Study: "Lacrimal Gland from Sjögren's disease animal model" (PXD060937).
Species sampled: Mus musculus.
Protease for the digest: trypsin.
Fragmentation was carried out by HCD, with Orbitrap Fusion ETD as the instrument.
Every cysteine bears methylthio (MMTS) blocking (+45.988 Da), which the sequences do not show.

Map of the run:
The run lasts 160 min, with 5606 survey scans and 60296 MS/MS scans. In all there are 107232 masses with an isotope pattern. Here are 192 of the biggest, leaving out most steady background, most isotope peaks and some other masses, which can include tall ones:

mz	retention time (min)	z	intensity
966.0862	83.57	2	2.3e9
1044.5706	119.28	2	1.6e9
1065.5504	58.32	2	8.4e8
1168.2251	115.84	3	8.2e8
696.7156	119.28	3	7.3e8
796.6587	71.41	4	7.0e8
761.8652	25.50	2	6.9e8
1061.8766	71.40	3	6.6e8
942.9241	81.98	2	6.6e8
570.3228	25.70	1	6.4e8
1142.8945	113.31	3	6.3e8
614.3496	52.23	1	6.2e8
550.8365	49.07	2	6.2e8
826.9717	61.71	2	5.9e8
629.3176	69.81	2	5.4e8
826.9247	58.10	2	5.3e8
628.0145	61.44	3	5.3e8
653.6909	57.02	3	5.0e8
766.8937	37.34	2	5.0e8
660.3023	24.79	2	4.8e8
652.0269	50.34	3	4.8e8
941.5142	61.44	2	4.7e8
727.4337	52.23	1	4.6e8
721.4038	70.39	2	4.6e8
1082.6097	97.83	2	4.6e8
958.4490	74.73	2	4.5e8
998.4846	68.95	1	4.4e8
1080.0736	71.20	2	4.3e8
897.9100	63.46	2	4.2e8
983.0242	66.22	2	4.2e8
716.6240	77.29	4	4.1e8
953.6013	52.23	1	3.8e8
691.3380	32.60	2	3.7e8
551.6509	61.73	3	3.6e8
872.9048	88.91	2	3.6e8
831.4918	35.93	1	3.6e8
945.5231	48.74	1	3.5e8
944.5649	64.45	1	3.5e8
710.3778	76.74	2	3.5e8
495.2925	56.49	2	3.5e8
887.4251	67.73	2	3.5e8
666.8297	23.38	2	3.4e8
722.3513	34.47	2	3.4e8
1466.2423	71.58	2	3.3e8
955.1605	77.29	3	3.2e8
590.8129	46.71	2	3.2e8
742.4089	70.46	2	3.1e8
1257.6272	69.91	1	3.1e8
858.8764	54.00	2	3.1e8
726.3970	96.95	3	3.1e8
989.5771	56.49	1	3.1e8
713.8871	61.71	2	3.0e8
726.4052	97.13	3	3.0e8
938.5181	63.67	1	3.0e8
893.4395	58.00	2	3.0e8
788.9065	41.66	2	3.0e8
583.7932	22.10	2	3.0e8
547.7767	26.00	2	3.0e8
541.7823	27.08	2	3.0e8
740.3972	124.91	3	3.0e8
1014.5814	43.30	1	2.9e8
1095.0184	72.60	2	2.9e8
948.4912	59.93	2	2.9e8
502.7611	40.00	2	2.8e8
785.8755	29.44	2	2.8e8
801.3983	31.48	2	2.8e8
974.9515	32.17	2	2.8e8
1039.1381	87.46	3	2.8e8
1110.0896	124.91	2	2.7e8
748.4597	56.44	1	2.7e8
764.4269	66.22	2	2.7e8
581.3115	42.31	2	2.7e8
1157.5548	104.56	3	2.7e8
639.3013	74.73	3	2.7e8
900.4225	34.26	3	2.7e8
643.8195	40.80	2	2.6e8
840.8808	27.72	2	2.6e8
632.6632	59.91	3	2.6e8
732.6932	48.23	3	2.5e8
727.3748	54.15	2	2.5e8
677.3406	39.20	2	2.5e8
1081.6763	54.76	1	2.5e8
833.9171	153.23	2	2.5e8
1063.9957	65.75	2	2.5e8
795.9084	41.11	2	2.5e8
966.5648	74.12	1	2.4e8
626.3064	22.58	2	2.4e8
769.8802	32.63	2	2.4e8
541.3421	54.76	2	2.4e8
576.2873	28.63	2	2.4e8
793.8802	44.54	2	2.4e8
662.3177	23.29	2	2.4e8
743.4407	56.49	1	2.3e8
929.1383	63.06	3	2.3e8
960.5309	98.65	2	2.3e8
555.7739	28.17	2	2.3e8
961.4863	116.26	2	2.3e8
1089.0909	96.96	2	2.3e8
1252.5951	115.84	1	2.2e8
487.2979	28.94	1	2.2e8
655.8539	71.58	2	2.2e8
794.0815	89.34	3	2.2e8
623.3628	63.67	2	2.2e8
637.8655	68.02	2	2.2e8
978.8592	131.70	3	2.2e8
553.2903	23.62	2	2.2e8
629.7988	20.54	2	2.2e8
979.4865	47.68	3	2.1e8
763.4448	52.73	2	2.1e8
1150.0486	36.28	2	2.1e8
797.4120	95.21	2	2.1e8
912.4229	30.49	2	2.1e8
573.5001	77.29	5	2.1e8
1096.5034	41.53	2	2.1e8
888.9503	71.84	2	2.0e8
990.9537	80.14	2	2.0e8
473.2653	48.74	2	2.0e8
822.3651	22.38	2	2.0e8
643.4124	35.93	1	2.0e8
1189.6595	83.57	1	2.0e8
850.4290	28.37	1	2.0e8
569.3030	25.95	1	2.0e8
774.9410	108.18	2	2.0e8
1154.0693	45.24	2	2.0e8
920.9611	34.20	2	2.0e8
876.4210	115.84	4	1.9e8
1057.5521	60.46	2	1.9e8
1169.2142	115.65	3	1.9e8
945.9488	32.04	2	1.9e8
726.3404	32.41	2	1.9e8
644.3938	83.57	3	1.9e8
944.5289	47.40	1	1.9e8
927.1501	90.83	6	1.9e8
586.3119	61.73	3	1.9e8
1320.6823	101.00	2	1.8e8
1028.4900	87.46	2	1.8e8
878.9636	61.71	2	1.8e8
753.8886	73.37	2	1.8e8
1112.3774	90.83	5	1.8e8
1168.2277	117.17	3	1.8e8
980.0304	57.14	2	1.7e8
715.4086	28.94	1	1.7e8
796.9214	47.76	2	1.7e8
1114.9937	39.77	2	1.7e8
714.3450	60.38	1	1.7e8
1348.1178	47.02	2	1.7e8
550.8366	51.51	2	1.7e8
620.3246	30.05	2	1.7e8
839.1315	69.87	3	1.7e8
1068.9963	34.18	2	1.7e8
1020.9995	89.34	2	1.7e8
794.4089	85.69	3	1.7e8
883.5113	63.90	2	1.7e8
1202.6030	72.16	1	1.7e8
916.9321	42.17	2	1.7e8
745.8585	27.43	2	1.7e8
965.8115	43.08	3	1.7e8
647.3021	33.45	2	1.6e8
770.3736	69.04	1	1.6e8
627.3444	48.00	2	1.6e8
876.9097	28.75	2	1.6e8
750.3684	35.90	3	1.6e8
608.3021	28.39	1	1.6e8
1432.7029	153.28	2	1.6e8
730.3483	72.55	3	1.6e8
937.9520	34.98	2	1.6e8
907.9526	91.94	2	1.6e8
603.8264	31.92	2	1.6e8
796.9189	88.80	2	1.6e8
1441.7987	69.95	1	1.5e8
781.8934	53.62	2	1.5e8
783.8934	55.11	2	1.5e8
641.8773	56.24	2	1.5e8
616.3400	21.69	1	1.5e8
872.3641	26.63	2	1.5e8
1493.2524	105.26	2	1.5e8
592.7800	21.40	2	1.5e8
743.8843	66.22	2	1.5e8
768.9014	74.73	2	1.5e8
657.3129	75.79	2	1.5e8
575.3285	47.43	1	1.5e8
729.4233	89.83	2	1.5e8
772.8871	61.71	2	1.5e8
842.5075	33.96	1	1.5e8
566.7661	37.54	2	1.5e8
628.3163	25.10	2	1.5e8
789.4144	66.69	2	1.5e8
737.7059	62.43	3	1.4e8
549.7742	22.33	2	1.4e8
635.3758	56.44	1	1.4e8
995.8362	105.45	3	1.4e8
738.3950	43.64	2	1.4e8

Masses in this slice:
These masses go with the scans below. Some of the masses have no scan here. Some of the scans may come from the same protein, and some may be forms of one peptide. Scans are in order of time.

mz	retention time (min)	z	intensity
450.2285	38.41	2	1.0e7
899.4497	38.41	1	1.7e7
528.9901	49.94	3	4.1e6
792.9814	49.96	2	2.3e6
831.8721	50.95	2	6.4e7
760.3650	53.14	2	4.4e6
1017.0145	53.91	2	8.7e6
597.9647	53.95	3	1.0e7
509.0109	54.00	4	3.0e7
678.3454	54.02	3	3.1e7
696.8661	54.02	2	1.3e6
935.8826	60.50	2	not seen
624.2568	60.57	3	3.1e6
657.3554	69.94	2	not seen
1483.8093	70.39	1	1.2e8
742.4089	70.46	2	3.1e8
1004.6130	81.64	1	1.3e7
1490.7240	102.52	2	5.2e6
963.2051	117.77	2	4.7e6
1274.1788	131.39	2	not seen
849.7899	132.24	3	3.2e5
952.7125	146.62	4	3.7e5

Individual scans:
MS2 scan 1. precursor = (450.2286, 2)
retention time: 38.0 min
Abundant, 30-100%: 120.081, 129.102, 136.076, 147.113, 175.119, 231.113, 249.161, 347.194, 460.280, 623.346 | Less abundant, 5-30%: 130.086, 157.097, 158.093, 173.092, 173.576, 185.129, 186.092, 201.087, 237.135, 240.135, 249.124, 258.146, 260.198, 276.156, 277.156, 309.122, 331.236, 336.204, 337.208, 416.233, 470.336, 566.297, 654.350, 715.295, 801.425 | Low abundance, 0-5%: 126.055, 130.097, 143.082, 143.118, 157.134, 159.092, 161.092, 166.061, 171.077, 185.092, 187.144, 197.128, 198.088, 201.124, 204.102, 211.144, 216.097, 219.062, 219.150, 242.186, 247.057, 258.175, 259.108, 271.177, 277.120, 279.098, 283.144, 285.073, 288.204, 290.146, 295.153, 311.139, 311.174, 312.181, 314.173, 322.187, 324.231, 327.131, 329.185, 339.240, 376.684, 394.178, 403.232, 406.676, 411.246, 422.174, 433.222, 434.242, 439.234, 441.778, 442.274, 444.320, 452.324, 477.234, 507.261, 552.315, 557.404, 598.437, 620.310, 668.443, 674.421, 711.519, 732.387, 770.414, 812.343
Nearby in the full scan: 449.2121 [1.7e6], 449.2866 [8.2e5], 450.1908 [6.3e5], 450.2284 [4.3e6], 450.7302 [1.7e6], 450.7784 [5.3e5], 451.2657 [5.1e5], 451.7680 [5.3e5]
Ions assigned:
- Imm-F, 120.081
- y1-H2O, 129.102
- y1-NH3, 130.086
- Imm-Y, 136.076
- y1, 147.113
- int IA-CO, 157.134
- int AE-CO, 173.092
- int IA, 185.129
- int AE, 201.087
- a2, 249.124
- int YI-CO, 249.161
- y2-H2O, 258.146
- b2-H2O, 259.108
- y2, 276.156
- b2, 277.120
- int YI, 277.156
- int FY-CO, 283.144
- int FY, 311.139
- int IAE, 314.173
- y3-H2O, 329.185
- y3, 347.194
- b3-H2O, 422.174
- y4-H2O, 442.274
- y4, 460.280
- int YIAE, 477.234
- y5, 623.346
- y6, 770.414
Peptide matches:
1. EFYIAEK (confidence 0.99)
Source protein: Lipocalin 11 (Lcn11, A2BHR2)

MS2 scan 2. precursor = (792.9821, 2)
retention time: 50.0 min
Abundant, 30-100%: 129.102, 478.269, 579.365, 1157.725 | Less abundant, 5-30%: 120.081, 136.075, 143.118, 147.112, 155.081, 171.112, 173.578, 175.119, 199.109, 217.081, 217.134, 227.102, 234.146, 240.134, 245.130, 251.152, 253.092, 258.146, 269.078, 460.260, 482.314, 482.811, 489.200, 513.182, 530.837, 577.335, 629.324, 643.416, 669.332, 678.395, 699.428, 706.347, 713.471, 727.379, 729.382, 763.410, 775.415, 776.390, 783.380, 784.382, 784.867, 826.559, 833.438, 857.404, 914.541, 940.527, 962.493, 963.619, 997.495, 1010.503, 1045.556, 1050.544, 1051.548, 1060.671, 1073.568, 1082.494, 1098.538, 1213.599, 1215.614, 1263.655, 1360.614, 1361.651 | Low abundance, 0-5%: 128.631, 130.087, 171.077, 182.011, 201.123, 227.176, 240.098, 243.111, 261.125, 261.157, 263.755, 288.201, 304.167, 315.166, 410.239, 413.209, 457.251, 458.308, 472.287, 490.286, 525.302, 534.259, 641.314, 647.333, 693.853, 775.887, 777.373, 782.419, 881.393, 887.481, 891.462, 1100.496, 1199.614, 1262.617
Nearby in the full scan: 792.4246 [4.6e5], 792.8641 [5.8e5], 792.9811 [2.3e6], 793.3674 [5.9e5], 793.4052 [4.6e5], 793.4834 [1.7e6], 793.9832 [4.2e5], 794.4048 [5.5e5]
Ions assigned:
- a2, 143.118
- b2, 171.112
- y1, 175.119
- b4-H2O, 410.239
- y4, 458.308
- y9++, 482.314
- b5, 525.302
- y10++, 530.837
- y11++, 579.365
- y12++, 643.416
- y13-NH3++, 699.428
- y7, 713.471
- y8, 826.559
- y9, 963.619
- y10, 1060.671
- y11, 1157.725
Peptide matches:
1. GLEKPPHLAALVLAR (confidence 0.99)
Source protein: N-acylneuraminate cytidylyltransferase (Cmas, Q99KK2)

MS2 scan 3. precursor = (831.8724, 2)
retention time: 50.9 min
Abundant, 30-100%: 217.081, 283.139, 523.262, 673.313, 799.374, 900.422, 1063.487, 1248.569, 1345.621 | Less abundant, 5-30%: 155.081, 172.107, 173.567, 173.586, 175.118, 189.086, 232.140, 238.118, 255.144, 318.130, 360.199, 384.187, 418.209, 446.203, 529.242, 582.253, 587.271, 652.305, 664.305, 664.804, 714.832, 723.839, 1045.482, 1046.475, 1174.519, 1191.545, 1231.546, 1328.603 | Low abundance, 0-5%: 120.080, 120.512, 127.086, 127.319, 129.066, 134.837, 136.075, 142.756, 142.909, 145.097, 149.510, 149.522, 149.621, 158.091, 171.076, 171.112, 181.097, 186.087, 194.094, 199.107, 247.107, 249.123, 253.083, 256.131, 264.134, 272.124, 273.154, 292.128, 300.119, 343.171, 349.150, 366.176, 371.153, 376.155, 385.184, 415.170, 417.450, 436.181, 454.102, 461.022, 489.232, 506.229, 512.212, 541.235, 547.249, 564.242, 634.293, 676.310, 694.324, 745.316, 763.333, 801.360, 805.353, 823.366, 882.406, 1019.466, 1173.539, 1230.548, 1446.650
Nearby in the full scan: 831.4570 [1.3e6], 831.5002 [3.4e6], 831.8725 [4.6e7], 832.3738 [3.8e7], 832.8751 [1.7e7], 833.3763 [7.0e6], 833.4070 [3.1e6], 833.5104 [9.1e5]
Ions assigned:
- Imm-F, 120.080
- int PG-CO, 127.086
- Imm-Y, 136.075
- int PG, 155.081
- y1-NH3, 158.091
- int TP-CO, 171.112
- y1, 175.118
- int TP-H2O, 181.097
- int GQ, 186.087
- a2, 189.086
- int TP, 199.107
- b2, 217.081
- y2, 232.140
- int TPG-H2O, 238.118
- int TF, 249.123
- int TPG, 256.131
- int QY-CO, 264.134
- int PGQ, 283.139
- int QY, 292.128
- b3-H2O, 300.119
- b3, 318.130
- y3-NH3, 343.171
- int GQY, 349.150
- y3, 360.199
- int TPGQ, 384.187
- int PGQY, 446.203
- y4, 523.262
- int PGQYT, 547.249
- b6-H2O, 582.253
- y9-H2O++, 587.271
- y5-H2O, 634.293
- y5, 652.305
- y11-H2O++, 664.305
- y11-NH3++, 664.804
- y11++, 673.313
- int PGQYTF, 694.324
- y12-H2O++, 714.832
- y12++, 723.839
- b7-H2O, 745.316
- b7, 763.333
- y6, 799.374
- precursor-NH3++, 823.366
- y7-H2O, 882.406
- y7, 900.422
- y8-H2O, 1045.482
- y8, 1063.487
- y9-H2O, 1173.539
- y9-NH3, 1174.519
- y9, 1191.545
- y10-H2O, 1230.548
- y10-NH3, 1231.546
- y10, 1248.569
- y11-NH3, 1328.603
- y11, 1345.621
Peptide matches:
1. TDTPGQYTFEYQGR (confidence 0.99)
Source protein: Lipocalin 11 (Lcn11, A2BHR2)

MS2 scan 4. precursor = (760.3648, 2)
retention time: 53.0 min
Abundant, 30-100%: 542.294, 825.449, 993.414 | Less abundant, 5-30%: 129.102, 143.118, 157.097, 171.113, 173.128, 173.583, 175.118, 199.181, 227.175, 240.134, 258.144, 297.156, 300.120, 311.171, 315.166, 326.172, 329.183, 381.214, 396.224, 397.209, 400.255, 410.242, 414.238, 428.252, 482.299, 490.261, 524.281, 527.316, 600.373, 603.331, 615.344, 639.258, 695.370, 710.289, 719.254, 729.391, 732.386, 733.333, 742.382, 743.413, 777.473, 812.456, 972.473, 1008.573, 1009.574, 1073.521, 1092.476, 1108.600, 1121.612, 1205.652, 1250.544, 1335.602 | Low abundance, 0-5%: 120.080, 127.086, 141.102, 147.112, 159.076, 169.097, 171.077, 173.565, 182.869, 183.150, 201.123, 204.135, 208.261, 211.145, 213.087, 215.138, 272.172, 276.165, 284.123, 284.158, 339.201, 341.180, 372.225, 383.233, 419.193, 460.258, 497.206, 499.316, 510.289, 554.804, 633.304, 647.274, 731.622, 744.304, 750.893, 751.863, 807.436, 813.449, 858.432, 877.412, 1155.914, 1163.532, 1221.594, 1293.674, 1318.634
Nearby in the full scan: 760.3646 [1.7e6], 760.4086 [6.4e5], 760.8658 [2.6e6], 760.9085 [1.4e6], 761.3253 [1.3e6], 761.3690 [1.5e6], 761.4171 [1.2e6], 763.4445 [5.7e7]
Ions assigned:
- a2, 129.102
- y1, 147.112
- b2, 157.097
- y2-NH3, 258.144
- int PAD, 284.123
- y3-NH3, 329.183
- b4-H2O, 339.201
- a5, 400.255
- b5-H2O, 410.242
- b5, 428.252
- y5, 490.261
- y10++, 497.206
- b6, 527.316
- y6, 639.258
- y7, 710.289
- y10, 993.414
- y11, 1092.476
- y12, 1163.532
- y13, 1250.544
Peptide matches:
1. VGLSAVPADACSGAQK (confidence 0.99)
Source protein: N-acylneuraminate cytidylyltransferase (Cmas, Q99KK2)
Another precursor seems to contribute: SPDFTNENPLETR, 2+, precursor 760.35. Ions: y1 175.118, y2 276.165, b3 300.120, y5 615.344, y6 729.391, y7 858.432, y8 972.473, y9 1073.521

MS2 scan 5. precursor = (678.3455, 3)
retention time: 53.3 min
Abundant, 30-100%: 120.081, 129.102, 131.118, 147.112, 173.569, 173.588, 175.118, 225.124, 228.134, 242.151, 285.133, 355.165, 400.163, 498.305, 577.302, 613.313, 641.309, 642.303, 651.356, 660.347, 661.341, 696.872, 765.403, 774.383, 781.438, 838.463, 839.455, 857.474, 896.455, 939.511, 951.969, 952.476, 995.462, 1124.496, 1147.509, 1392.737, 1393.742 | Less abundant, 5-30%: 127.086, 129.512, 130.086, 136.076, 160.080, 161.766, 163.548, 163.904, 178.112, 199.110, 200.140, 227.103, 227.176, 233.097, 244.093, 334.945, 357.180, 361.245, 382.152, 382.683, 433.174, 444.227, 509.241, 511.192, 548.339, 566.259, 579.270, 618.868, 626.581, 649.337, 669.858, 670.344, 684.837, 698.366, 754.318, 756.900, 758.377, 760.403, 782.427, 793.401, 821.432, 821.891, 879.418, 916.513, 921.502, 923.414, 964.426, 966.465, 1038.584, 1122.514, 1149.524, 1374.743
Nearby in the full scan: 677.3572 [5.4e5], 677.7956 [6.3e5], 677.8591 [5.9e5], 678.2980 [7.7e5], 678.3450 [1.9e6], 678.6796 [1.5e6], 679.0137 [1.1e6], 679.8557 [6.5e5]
Ions assigned:
- Imm-F, 120.081
- y1-H2O, 129.102
- y1-NH3, 130.086
- y1, 147.112
- b2-NH3, 225.124
- b2, 242.151
- int PEQ, 355.165
- b3, 357.180
- y3, 361.245
- int DFH, 400.163
- y4, 498.305
- a5, 613.313
- b5, 641.309
- y12++, 696.872
- y13-NH3++, 756.900
- y13++, 765.403
- y6, 781.438
- y7-NH3, 821.432
- y7, 838.463
- y15++, 896.455
- y8-H2O, 921.502
- y8, 939.511
- y16-NH3++, 951.969
- y16-NH3++ M+1, 952.476
- b8, 995.462
- y9, 1038.584
- y12-H2O, 1374.743
- y12, 1392.737
- y12 M+1, 1393.742
Peptide matches:
1. LQDFHPEQVTGPWHTLK (confidence 0.99)
Source protein: Lipocalin 11 (Lcn11, A2BHR2)

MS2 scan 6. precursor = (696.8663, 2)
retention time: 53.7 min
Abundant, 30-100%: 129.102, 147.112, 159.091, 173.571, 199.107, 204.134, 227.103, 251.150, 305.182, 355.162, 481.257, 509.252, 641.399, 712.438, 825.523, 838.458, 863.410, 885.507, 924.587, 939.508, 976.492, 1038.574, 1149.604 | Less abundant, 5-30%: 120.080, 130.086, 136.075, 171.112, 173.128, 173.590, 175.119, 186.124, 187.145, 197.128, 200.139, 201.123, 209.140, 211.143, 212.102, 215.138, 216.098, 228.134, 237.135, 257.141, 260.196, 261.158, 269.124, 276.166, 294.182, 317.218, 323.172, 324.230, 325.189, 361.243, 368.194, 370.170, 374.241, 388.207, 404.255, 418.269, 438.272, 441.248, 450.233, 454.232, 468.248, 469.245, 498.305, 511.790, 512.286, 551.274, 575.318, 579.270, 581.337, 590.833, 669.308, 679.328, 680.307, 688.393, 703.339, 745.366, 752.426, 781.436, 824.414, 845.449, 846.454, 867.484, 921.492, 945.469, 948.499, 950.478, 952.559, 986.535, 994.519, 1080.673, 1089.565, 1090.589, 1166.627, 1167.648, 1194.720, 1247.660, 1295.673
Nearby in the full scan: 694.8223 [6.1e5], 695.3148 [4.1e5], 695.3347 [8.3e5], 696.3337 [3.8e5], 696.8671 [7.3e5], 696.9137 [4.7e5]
Relative to scan 5, this peptide measures about 640.30 Da lighter. The two peak together, so the shorter may have broken off the longer in the ion source. Recurring here: that scan's y1, y3, y4, y6, y7, y8 and y9. Shifted by that mass: scan 5's b8 to 355.162 (b3 here).
Ions assigned:
- y1-H2O, 129.102
- y1-NH3, 130.086
- y1, 147.112
- Imm-W, 159.091
- a2, 199.107
- b2, 227.103
- y2, 260.196
- b3, 355.162
- y3, 361.243
- b4, 454.232
- y4, 498.305
- y6, 781.436
- y7, 838.458
- y8-H2O, 921.492
- y8, 939.508
- y9, 1038.574
- y10-NH3, 1149.604
- y10, 1166.627
- y11, 1295.673
Peptide matches:
1. PEQVTGPWHTLK (confidence 0.99)
Source protein: Lipocalin 11 (Lcn11, A2BHR2)

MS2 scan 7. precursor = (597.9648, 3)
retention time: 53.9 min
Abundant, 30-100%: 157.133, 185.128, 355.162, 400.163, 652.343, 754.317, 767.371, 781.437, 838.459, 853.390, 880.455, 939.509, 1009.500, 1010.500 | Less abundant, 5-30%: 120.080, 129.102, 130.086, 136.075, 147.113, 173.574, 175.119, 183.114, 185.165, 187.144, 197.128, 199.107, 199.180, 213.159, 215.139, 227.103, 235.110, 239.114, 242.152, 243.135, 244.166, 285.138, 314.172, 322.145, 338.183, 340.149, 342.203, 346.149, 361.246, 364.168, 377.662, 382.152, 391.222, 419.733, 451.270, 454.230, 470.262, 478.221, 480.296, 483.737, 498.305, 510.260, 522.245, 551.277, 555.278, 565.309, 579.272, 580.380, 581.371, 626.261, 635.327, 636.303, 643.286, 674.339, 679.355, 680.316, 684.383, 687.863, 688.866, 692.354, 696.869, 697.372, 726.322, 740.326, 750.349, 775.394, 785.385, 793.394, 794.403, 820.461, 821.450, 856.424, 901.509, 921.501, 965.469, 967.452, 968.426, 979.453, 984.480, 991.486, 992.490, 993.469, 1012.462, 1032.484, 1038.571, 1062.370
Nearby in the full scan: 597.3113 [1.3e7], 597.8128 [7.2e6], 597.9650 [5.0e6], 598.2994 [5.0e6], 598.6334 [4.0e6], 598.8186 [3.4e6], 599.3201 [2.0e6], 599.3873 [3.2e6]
Compared with scan 5, this peptide measures about 241.14 Da lighter. The peaks in common include scan 5's y1, y3, y4, y6, y7, y8, y9 and y12++. Shifted by that mass: scan 5's b5 to 400.163 (b3 here), b8 to 754.317 (b6 here).
Ions assigned:
- Imm-F, 120.080
- y1-H2O, 129.102
- y1-NH3, 130.086
- y1, 147.113
- a2, 235.110
- int PEQ, 355.162
- y3, 361.246
- b6++, 377.662
- b3-H2O, 382.152
- y6++, 391.222
- b3, 400.163
- y7++, 419.733
- int PEQV, 454.230
- y8++, 470.262
- int GPWH, 478.221
- y4-H2O, 480.296
- y4, 498.305
- int PWHT, 522.245
- int PEQVT, 555.278
- b5, 626.261
- y5, 684.383
- y12-H2O++, 687.863
- y12++, 696.869
- y12++ M+1, 697.372
- a6, 726.322
- b6, 754.317
- y6, 781.437
- y7, 838.459
- b7, 853.390
- y8-H2O, 921.501
- y8, 939.509
- y9, 1038.571
Peptide matches:
1. DFHPEQVTGPWHTLK (confidence 0.99)
Source protein: Lipocalin 11 (Lcn11, A2BHR2)

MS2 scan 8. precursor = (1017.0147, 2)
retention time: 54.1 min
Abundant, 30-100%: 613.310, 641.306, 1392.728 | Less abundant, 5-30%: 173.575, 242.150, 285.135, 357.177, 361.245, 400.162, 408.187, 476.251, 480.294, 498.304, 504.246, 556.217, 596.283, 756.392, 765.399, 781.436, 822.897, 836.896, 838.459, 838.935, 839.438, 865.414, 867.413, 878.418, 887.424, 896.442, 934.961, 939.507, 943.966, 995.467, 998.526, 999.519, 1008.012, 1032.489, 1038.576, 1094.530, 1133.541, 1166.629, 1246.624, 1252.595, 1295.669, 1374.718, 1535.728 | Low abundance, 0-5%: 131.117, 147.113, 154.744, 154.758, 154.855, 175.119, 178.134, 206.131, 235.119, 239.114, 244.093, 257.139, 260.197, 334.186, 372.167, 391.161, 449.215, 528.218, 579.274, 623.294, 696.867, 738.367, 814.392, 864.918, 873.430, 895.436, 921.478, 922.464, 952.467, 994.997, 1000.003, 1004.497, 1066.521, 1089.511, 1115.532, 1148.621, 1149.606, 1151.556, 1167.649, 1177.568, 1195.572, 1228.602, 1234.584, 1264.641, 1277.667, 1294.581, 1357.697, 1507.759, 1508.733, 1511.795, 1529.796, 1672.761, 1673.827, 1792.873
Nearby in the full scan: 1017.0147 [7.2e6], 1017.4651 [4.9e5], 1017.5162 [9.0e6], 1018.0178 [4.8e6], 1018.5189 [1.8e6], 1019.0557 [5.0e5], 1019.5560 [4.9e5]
Same neutral mass as scan 5, at another charge. Shared peaks include scan 5's y6, y7, y8, y9, y12, y12++, y13++ and y15++.
Ions assigned:
- y1, 147.113
- int HP, 235.119
- int HT, 239.114
- b2, 242.150
- int QD, 244.093
- int FH-CO, 257.139
- y2, 260.197
- int FH, 285.135
- b3, 357.177
- y3, 361.245
- int QDF, 391.161
- int DFH, 400.162
- a4, 476.251
- y4-H2O, 480.294
- y4, 498.304
- b4, 504.246
- int QDFH, 528.218
- a5, 613.310
- b5-H2O, 623.294
- b5, 641.306
- y12++, 696.867
- y13-H2O++, 756.392
- y13++, 765.399
- y6, 781.436
- b14++, 836.896
- y7, 838.459
- y14++, 838.935
- b15-H2O++, 878.418
- b15++, 887.424
- y15++, 896.442
- b16-H2O++, 934.961
- y8, 939.507
- b16++, 943.966
- b8, 995.467
- precursor-H2O++, 1008.012
- y9, 1038.576
- b9, 1094.530
- y10-H2O, 1148.621
- y10-NH3, 1149.606
- y10, 1166.629
- b10-H2O, 1177.568
- b10, 1195.572
- b11-H2O, 1234.584
- b11, 1252.595
- y11-H2O, 1277.667
- y11, 1295.669
- y12-H2O, 1374.718
- y12, 1392.728
- y13, 1529.796
- b13, 1535.728
Peptide matches:
1. LQDFHPEQVTGPWHTLK (confidence 0.99)
Source protein: Lipocalin 11 (Lcn11, A2BHR2)

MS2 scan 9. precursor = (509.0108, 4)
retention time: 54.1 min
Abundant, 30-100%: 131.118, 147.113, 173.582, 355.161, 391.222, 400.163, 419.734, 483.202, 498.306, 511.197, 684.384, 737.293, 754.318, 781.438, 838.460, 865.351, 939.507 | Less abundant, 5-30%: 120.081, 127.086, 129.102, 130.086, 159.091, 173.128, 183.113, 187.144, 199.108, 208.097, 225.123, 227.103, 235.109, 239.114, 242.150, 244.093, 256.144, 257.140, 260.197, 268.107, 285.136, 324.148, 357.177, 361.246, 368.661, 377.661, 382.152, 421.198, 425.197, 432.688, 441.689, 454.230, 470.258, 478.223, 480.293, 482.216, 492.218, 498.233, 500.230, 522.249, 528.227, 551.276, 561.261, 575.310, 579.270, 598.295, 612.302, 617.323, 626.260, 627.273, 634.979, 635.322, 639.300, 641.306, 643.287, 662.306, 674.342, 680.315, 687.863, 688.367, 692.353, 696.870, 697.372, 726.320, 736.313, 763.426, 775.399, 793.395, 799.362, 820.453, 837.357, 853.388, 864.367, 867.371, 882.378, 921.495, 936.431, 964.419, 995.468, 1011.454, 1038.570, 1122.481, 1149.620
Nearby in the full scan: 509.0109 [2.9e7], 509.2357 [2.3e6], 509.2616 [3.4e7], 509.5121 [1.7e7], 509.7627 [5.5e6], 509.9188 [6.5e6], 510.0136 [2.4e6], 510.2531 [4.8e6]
The same neutral mass as scan 5, at another charge. The peaks in common include that scan's y1, y3, y4, y6, y7, y8, y9 and y12++.
Ions assigned:
- Imm-F, 120.081
- y1-H2O, 129.102
- y1-NH3, 130.086
- y1, 147.113
- Imm-W, 159.091
- b2-NH3, 225.123
- b2, 242.150
- y2, 260.197
- int PEQ, 355.161
- b3, 357.177
- y3, 361.246
- y6++, 391.222
- int DFH, 400.163
- y7++, 419.734
- int PWH, 421.198
- b7-H2O++, 425.197
- int PEQV, 454.230
- y8++, 470.258
- int GPWH, 478.223
- y4-H2O, 480.293
- int HPEQ, 492.218
- b8++, 498.233
- y4, 498.306
- int PWHT, 522.249
- y10-NH3++, 575.310
- b10++, 598.295
- int PEQVTG, 612.302
- b5, 641.306
- y5, 684.384
- y12-H2O++, 687.863
- y12-H2O++ M+1, 688.367
- y12++, 696.870
- y12++ M+1, 697.372
- y6-H2O, 763.426
- y6, 781.438
- y7-H2O, 820.453
- y7, 838.460
- y8-H2O, 921.495
- y8, 939.507
- b8, 995.468
- y9, 1038.570
- y10-NH3, 1149.620
Peptide matches:
1. LQDFHPEQVTGPWHTLK (confidence 0.99)
Source protein: Lipocalin 11 (Lcn11, A2BHR2)

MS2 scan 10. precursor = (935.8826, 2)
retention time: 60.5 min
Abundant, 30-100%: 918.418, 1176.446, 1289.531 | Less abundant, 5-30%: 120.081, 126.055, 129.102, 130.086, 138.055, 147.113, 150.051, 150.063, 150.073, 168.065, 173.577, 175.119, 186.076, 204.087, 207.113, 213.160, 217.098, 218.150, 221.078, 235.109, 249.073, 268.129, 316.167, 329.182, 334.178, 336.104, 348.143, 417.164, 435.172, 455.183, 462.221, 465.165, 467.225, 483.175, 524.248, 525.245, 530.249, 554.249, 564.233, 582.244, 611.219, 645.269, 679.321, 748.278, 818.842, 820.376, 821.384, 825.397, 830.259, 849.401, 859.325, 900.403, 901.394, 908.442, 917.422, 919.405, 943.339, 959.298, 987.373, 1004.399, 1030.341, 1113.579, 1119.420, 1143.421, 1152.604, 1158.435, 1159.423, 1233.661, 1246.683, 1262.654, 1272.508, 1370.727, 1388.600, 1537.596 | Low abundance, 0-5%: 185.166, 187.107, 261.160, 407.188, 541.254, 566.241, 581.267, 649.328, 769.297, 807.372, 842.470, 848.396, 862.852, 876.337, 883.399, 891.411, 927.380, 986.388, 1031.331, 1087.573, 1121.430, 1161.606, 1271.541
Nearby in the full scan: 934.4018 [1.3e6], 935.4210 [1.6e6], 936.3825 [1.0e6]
Ions assigned:
- Imm-F, 120.081
- y1-H2O, 129.102
- y1-NH3, 130.086
- y1, 147.113
- int VL-CO, 185.166
- int SV, 187.107
- a2, 207.113
- int VL, 213.160
- b2-H2O, 217.098
- y2, 218.150
- int VC-CO, 221.078
- b2, 235.109
- int VC, 249.073
- b3-H2O, 316.167
- y3-H2O, 329.182
- b3, 334.178
- int SVC, 336.104
- int VCV, 348.143
- int SVCV, 435.172
- a4, 455.183
- y4, 462.221
- b4-H2O, 465.165
- b4, 483.175
- a5, 554.249
- b5-H2O, 564.233
- b5, 582.244
- y5, 611.219
- y11++, 645.269
- y6, 748.278
- y13++, 769.297
- y14++, 818.842
- y7, 876.337
- precursor-NH3++, 927.380
- y8-H2O, 986.388
- y8-NH3, 987.373
- y8, 1004.399
- y9, 1119.420
- y10-H2O, 1158.435
- y10-NH3, 1159.423
- y10, 1176.446
- y11-NH3, 1272.508
- y11, 1289.531
- y12, 1388.600
- y13, 1537.596
Peptide matches:
1. FSVCVLGDQQHCDEAK (confidence 0.99)
Source protein: a variant or close relative of Large ribosomal subunit protein uL1 (Rpl10a, P53026)

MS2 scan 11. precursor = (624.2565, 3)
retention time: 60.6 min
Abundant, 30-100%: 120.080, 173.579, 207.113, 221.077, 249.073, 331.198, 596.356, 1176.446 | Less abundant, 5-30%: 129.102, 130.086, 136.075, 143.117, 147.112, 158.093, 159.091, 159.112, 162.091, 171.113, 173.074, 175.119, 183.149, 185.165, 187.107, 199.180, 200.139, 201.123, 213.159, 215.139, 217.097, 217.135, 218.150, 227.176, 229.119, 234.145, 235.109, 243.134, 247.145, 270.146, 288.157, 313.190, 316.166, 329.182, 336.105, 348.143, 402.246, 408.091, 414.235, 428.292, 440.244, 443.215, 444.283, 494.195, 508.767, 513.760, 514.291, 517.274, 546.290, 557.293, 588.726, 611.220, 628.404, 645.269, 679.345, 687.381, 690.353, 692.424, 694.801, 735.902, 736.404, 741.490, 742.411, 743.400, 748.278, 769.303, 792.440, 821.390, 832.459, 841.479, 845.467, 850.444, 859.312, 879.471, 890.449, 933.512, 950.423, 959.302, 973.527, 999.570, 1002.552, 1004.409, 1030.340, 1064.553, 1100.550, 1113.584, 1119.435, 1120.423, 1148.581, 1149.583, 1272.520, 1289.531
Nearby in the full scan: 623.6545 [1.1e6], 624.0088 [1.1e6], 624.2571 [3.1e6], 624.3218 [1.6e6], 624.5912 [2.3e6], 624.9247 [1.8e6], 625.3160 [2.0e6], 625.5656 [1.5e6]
Same neutral mass as scan 10, at another charge and at about the same time. Shared peaks include scan 10's y5, y6, y8, y9, y10, y11, y11++ and y13++.
Ions assigned:
- Imm-F, 120.080
- y1-H2O, 129.102
- y1-NH3, 130.086
- y1, 147.112
- y2-H2O, 200.139
- y2-NH3, 201.123
- a2, 207.113
- b2-H2O, 217.097
- y2, 218.150
- b2, 235.109
- b3-H2O, 316.166
- y3-H2O, 329.182
- int SVC, 336.105
- int VCV, 348.143
- y8-NH3++, 494.195
- y10++, 588.726
- y5, 611.220
- y11++, 645.269
- y12++, 694.801
- y6, 748.278
- y13++, 769.303
- y7-NH3, 859.312
- y8, 1004.409
- y9, 1119.435
- y10, 1176.446
- y11-NH3, 1272.520
- y11, 1289.531
Peptide matches:
1. FSVCVLGDQQHCDEAK (confidence 0.99)
Source protein: a variant or close relative of Large ribosomal subunit protein uL1 (Rpl10a, P53026)

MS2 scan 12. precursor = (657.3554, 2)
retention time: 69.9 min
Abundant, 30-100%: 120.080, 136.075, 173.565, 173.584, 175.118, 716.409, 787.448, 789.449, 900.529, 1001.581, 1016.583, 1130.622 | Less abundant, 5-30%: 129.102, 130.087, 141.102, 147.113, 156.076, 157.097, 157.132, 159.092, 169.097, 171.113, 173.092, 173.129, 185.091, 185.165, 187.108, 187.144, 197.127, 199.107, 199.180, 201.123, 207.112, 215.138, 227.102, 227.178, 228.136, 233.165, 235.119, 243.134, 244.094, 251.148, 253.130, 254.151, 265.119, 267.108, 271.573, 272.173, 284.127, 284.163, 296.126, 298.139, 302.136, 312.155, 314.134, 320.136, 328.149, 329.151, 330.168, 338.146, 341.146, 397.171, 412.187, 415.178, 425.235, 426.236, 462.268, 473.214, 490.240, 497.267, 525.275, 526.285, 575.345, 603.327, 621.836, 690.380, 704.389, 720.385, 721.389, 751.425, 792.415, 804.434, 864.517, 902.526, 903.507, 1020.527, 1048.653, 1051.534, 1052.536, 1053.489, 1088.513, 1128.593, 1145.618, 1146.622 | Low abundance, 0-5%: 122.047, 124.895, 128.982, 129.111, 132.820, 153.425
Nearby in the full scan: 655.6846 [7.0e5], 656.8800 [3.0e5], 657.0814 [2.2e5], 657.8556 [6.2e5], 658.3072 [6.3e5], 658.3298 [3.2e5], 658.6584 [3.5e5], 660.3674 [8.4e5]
Ions assigned:
- a2, 141.102
- b2, 169.097
- y1, 175.118
- b3, 298.139
- b4, 412.187
- y4, 462.268
- b5, 525.275
- y5, 575.345
- y11++, 621.836
- y6, 690.380
- y7, 789.449
- y8, 902.526
- y9, 1016.583
- y10-NH3, 1128.593
- y10, 1145.618
- y10 M+1, 1146.622
Peptide matches:
1. APENIVDLSLSR (confidence 0.99)
Source protein: Lipocalin 11 (Lcn11, A2BHR2)

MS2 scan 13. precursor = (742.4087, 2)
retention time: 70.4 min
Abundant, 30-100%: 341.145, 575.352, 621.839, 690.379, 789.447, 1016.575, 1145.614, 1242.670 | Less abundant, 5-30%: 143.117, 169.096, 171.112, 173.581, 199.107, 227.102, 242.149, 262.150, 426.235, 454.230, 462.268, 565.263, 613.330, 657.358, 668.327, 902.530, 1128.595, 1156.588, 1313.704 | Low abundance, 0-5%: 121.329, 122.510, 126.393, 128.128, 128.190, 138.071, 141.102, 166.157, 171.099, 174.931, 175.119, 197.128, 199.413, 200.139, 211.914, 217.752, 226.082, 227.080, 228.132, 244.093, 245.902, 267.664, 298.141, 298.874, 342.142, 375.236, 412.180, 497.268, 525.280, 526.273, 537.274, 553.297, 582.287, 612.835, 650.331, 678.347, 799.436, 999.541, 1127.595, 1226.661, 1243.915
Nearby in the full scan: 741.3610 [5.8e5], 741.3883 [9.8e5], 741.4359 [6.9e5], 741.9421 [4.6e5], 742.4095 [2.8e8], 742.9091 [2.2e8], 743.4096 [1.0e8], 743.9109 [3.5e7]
Compared with scan 12, the neutral mass is about 170.11 Da heavier. Recurring here: scan 12's y4, y5, y6, y7, y8, y9, y10 and y11++. Shifted by that mass: that scan's b4 to 582.287 (b6 here).
Ions assigned:
- int AP-CO, 141.102
- a2, 143.117
- int AP, 169.096
- b2, 171.112
- y1, 175.119
- int PE-CO, 199.107
- int EN-H2O, 226.082
- int PE, 227.102
- b3, 242.149
- int EN, 244.093
- y2, 262.150
- int APE, 298.141
- int PEN, 341.145
- y3, 375.236
- int APEN, 412.180
- int PENI, 454.230
- y4, 462.268
- int PENIV, 553.297
- b6-NH3, 565.263
- y5, 575.352
- b6, 582.287
- y11-H2O++, 612.835
- y11-NH3++, 613.330
- y11++, 621.839
- y12++, 657.358
- int PENIVD, 668.327
- b7-NH3, 678.347
- y6, 690.379
- y7, 789.447
- y8, 902.530
- y9-NH3, 999.541
- y9, 1016.575
- y10-NH3, 1128.595
- y10, 1145.614
- y11, 1242.670
- y12, 1313.704
Peptide matches:
1. GIAPENIVDLSLSR (confidence 0.99)
Source protein: Lipocalin 11 (Lcn11, A2BHR2)

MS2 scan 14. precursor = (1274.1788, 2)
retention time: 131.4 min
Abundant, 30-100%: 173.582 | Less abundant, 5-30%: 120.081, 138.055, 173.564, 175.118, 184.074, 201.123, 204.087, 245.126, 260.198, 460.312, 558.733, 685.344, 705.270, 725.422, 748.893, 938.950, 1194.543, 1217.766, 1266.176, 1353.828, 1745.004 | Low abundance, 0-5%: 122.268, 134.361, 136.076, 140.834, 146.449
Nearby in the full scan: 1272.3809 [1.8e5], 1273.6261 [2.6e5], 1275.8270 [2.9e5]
Ions assigned:
- Imm-F, 120.081
- Imm-Y, 136.076
- y2, 260.198
- y4, 460.312
- b6, 705.270
- b10, 1194.543
- y12, 1353.828
Peptide matches:
1. MTDDELVYNIHLAVNFLVSLLK (confidence 0.60)
Source protein: Large ribosomal subunit protein uL1 (Rpl10a, P53026), if the peptide is right

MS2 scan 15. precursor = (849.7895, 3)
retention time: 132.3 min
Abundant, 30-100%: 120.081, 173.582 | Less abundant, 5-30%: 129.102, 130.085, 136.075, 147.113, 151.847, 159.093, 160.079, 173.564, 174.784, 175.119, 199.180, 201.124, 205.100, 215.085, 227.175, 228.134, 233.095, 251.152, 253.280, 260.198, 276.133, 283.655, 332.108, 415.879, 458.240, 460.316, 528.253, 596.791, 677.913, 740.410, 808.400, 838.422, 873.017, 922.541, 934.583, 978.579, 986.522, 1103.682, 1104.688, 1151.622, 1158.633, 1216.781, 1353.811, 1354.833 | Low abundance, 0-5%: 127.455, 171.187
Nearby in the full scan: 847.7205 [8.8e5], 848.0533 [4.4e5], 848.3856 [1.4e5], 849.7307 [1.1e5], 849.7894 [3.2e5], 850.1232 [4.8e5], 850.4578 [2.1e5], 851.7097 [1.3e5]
Ions assigned:
- Imm-F, 120.081
- y1-H2O, 129.102
- y1-NH3, 130.085
- Imm-Y, 136.075
- y1, 147.113
- a2, 205.100
- b2-H2O, 215.085
- b2, 233.095
- y2, 260.198
- int TDD, 332.108
- y4, 460.316
- y17++, 978.579
- y10, 1103.682
- y10 M+1, 1104.688
- y11, 1216.781
- y12, 1353.811
Peptide matches:
1. MTDDELVYNIHLAVNFLVSLLK (confidence 0.90)
Source protein: Large ribosomal subunit protein uL1 (Rpl10a, P53026)

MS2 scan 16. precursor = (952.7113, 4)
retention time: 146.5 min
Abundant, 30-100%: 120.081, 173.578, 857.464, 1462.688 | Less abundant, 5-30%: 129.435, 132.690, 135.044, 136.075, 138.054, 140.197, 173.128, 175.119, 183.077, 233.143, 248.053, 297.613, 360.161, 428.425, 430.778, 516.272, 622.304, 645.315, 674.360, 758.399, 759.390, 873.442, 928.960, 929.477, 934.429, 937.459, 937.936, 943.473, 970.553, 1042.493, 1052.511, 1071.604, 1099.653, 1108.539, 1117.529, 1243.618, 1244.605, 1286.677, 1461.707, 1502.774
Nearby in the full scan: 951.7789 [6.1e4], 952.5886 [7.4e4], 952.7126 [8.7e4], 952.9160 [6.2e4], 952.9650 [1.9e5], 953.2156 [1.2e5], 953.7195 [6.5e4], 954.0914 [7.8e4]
Ions assigned:
- Imm-F, 120.081
- y1, 175.119
- int IMD, 360.161
- y4, 516.272
- b11++, 622.304
- y5, 645.315
- y6, 758.399
- y7, 857.464
- y16++, 873.442
- y17-H2O++, 928.960
- y17++, 937.936
- y8, 970.553
- y9, 1071.604
- y20-H2O++, 1108.539
- y20++, 1117.529
- b11, 1243.618
- y12, 1286.677
- b13, 1461.707
- y14, 1502.774
Peptide matches:
1. NSLTFVHVTEDFAIMDLEN[Deamidated]QSEGGTTIVIEFHGR (confidence 0.30)
2. NSLTFVHVTEDFAIMDLENQSEGGTTIVIEFHGR selected as M+1 (confidence 0.30)
3. NSLTFVHVTEDFAIMDLENQ[Deamidated]SEGGTTIVIEFHGR (confidence 0.15)
Source protein: Lipocalin 11 (Lcn11, A2BHR2), if the peptide is right

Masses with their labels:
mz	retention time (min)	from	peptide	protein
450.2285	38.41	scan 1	EFYIAEK	Lcn11
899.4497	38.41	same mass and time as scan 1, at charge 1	EFYIAEK	Lcn11
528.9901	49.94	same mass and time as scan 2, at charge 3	GLEKPPHLAALVLAR	Cmas
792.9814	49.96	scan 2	GLEKPPHLAALVLAR	Cmas
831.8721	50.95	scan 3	TDTPGQYTFEYQGR	Lcn11
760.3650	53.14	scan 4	VGLSAVPADACSGAQK	Cmas
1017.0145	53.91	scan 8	LQDFHPEQVTGPWHTLK	Lcn11
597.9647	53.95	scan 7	DFHPEQVTGPWHTLK	Lcn11
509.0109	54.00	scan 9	LQDFHPEQVTGPWHTLK	Lcn11
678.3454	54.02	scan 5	LQDFHPEQVTGPWHTLK	Lcn11
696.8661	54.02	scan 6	PEQVTGPWHTLK	Lcn11
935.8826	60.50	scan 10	FSVCVLGDQQHCDEAK	a variant or close relative of Rpl10a
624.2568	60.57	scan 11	FSVCVLGDQQHCDEAK	a variant or close relative of Rpl10a
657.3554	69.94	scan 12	APENIVDLSLSR	Lcn11
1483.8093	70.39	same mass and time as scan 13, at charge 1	GIAPENIVDLSLSR	Lcn11
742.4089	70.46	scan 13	GIAPENIVDLSLSR	Lcn11
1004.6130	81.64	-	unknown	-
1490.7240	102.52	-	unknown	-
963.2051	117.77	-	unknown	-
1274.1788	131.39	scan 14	MTDDELVYNIHLAVNFLVSLLK (uncertain)	Rpl10a, if the peptide is right
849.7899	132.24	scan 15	MTDDELVYNIHLAVNFLVSLLK	Rpl10a
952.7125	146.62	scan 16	NSLTFVHVTEDFAIMDLEN[Deamidated]QSEGGTTIVIEFHGR (only a guess)	Lcn11, if the peptide is right

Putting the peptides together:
- Scans 1, 3, 5, 6, 7, 8, 9, 12 and 13: 7 peptides of Lipocalin 11 (Lcn11, A2BHR2). These scans cover residues 25-41, 86-106 and 160-173 of its 178 residues. Scan 16 may belong here too.
- Scans 2 and 4: 2 peptides of N-acylneuraminate cytidylyltransferase (Cmas, Q99KK2). These scans cover residues 36-50 and 382-397 of its 432 residues.
- Scans 10, 11 and 15: 2 peptides of Large ribosomal subunit protein uL1 (Rpl10a, P53026) or of its close relatives. Scan 14 may belong here too.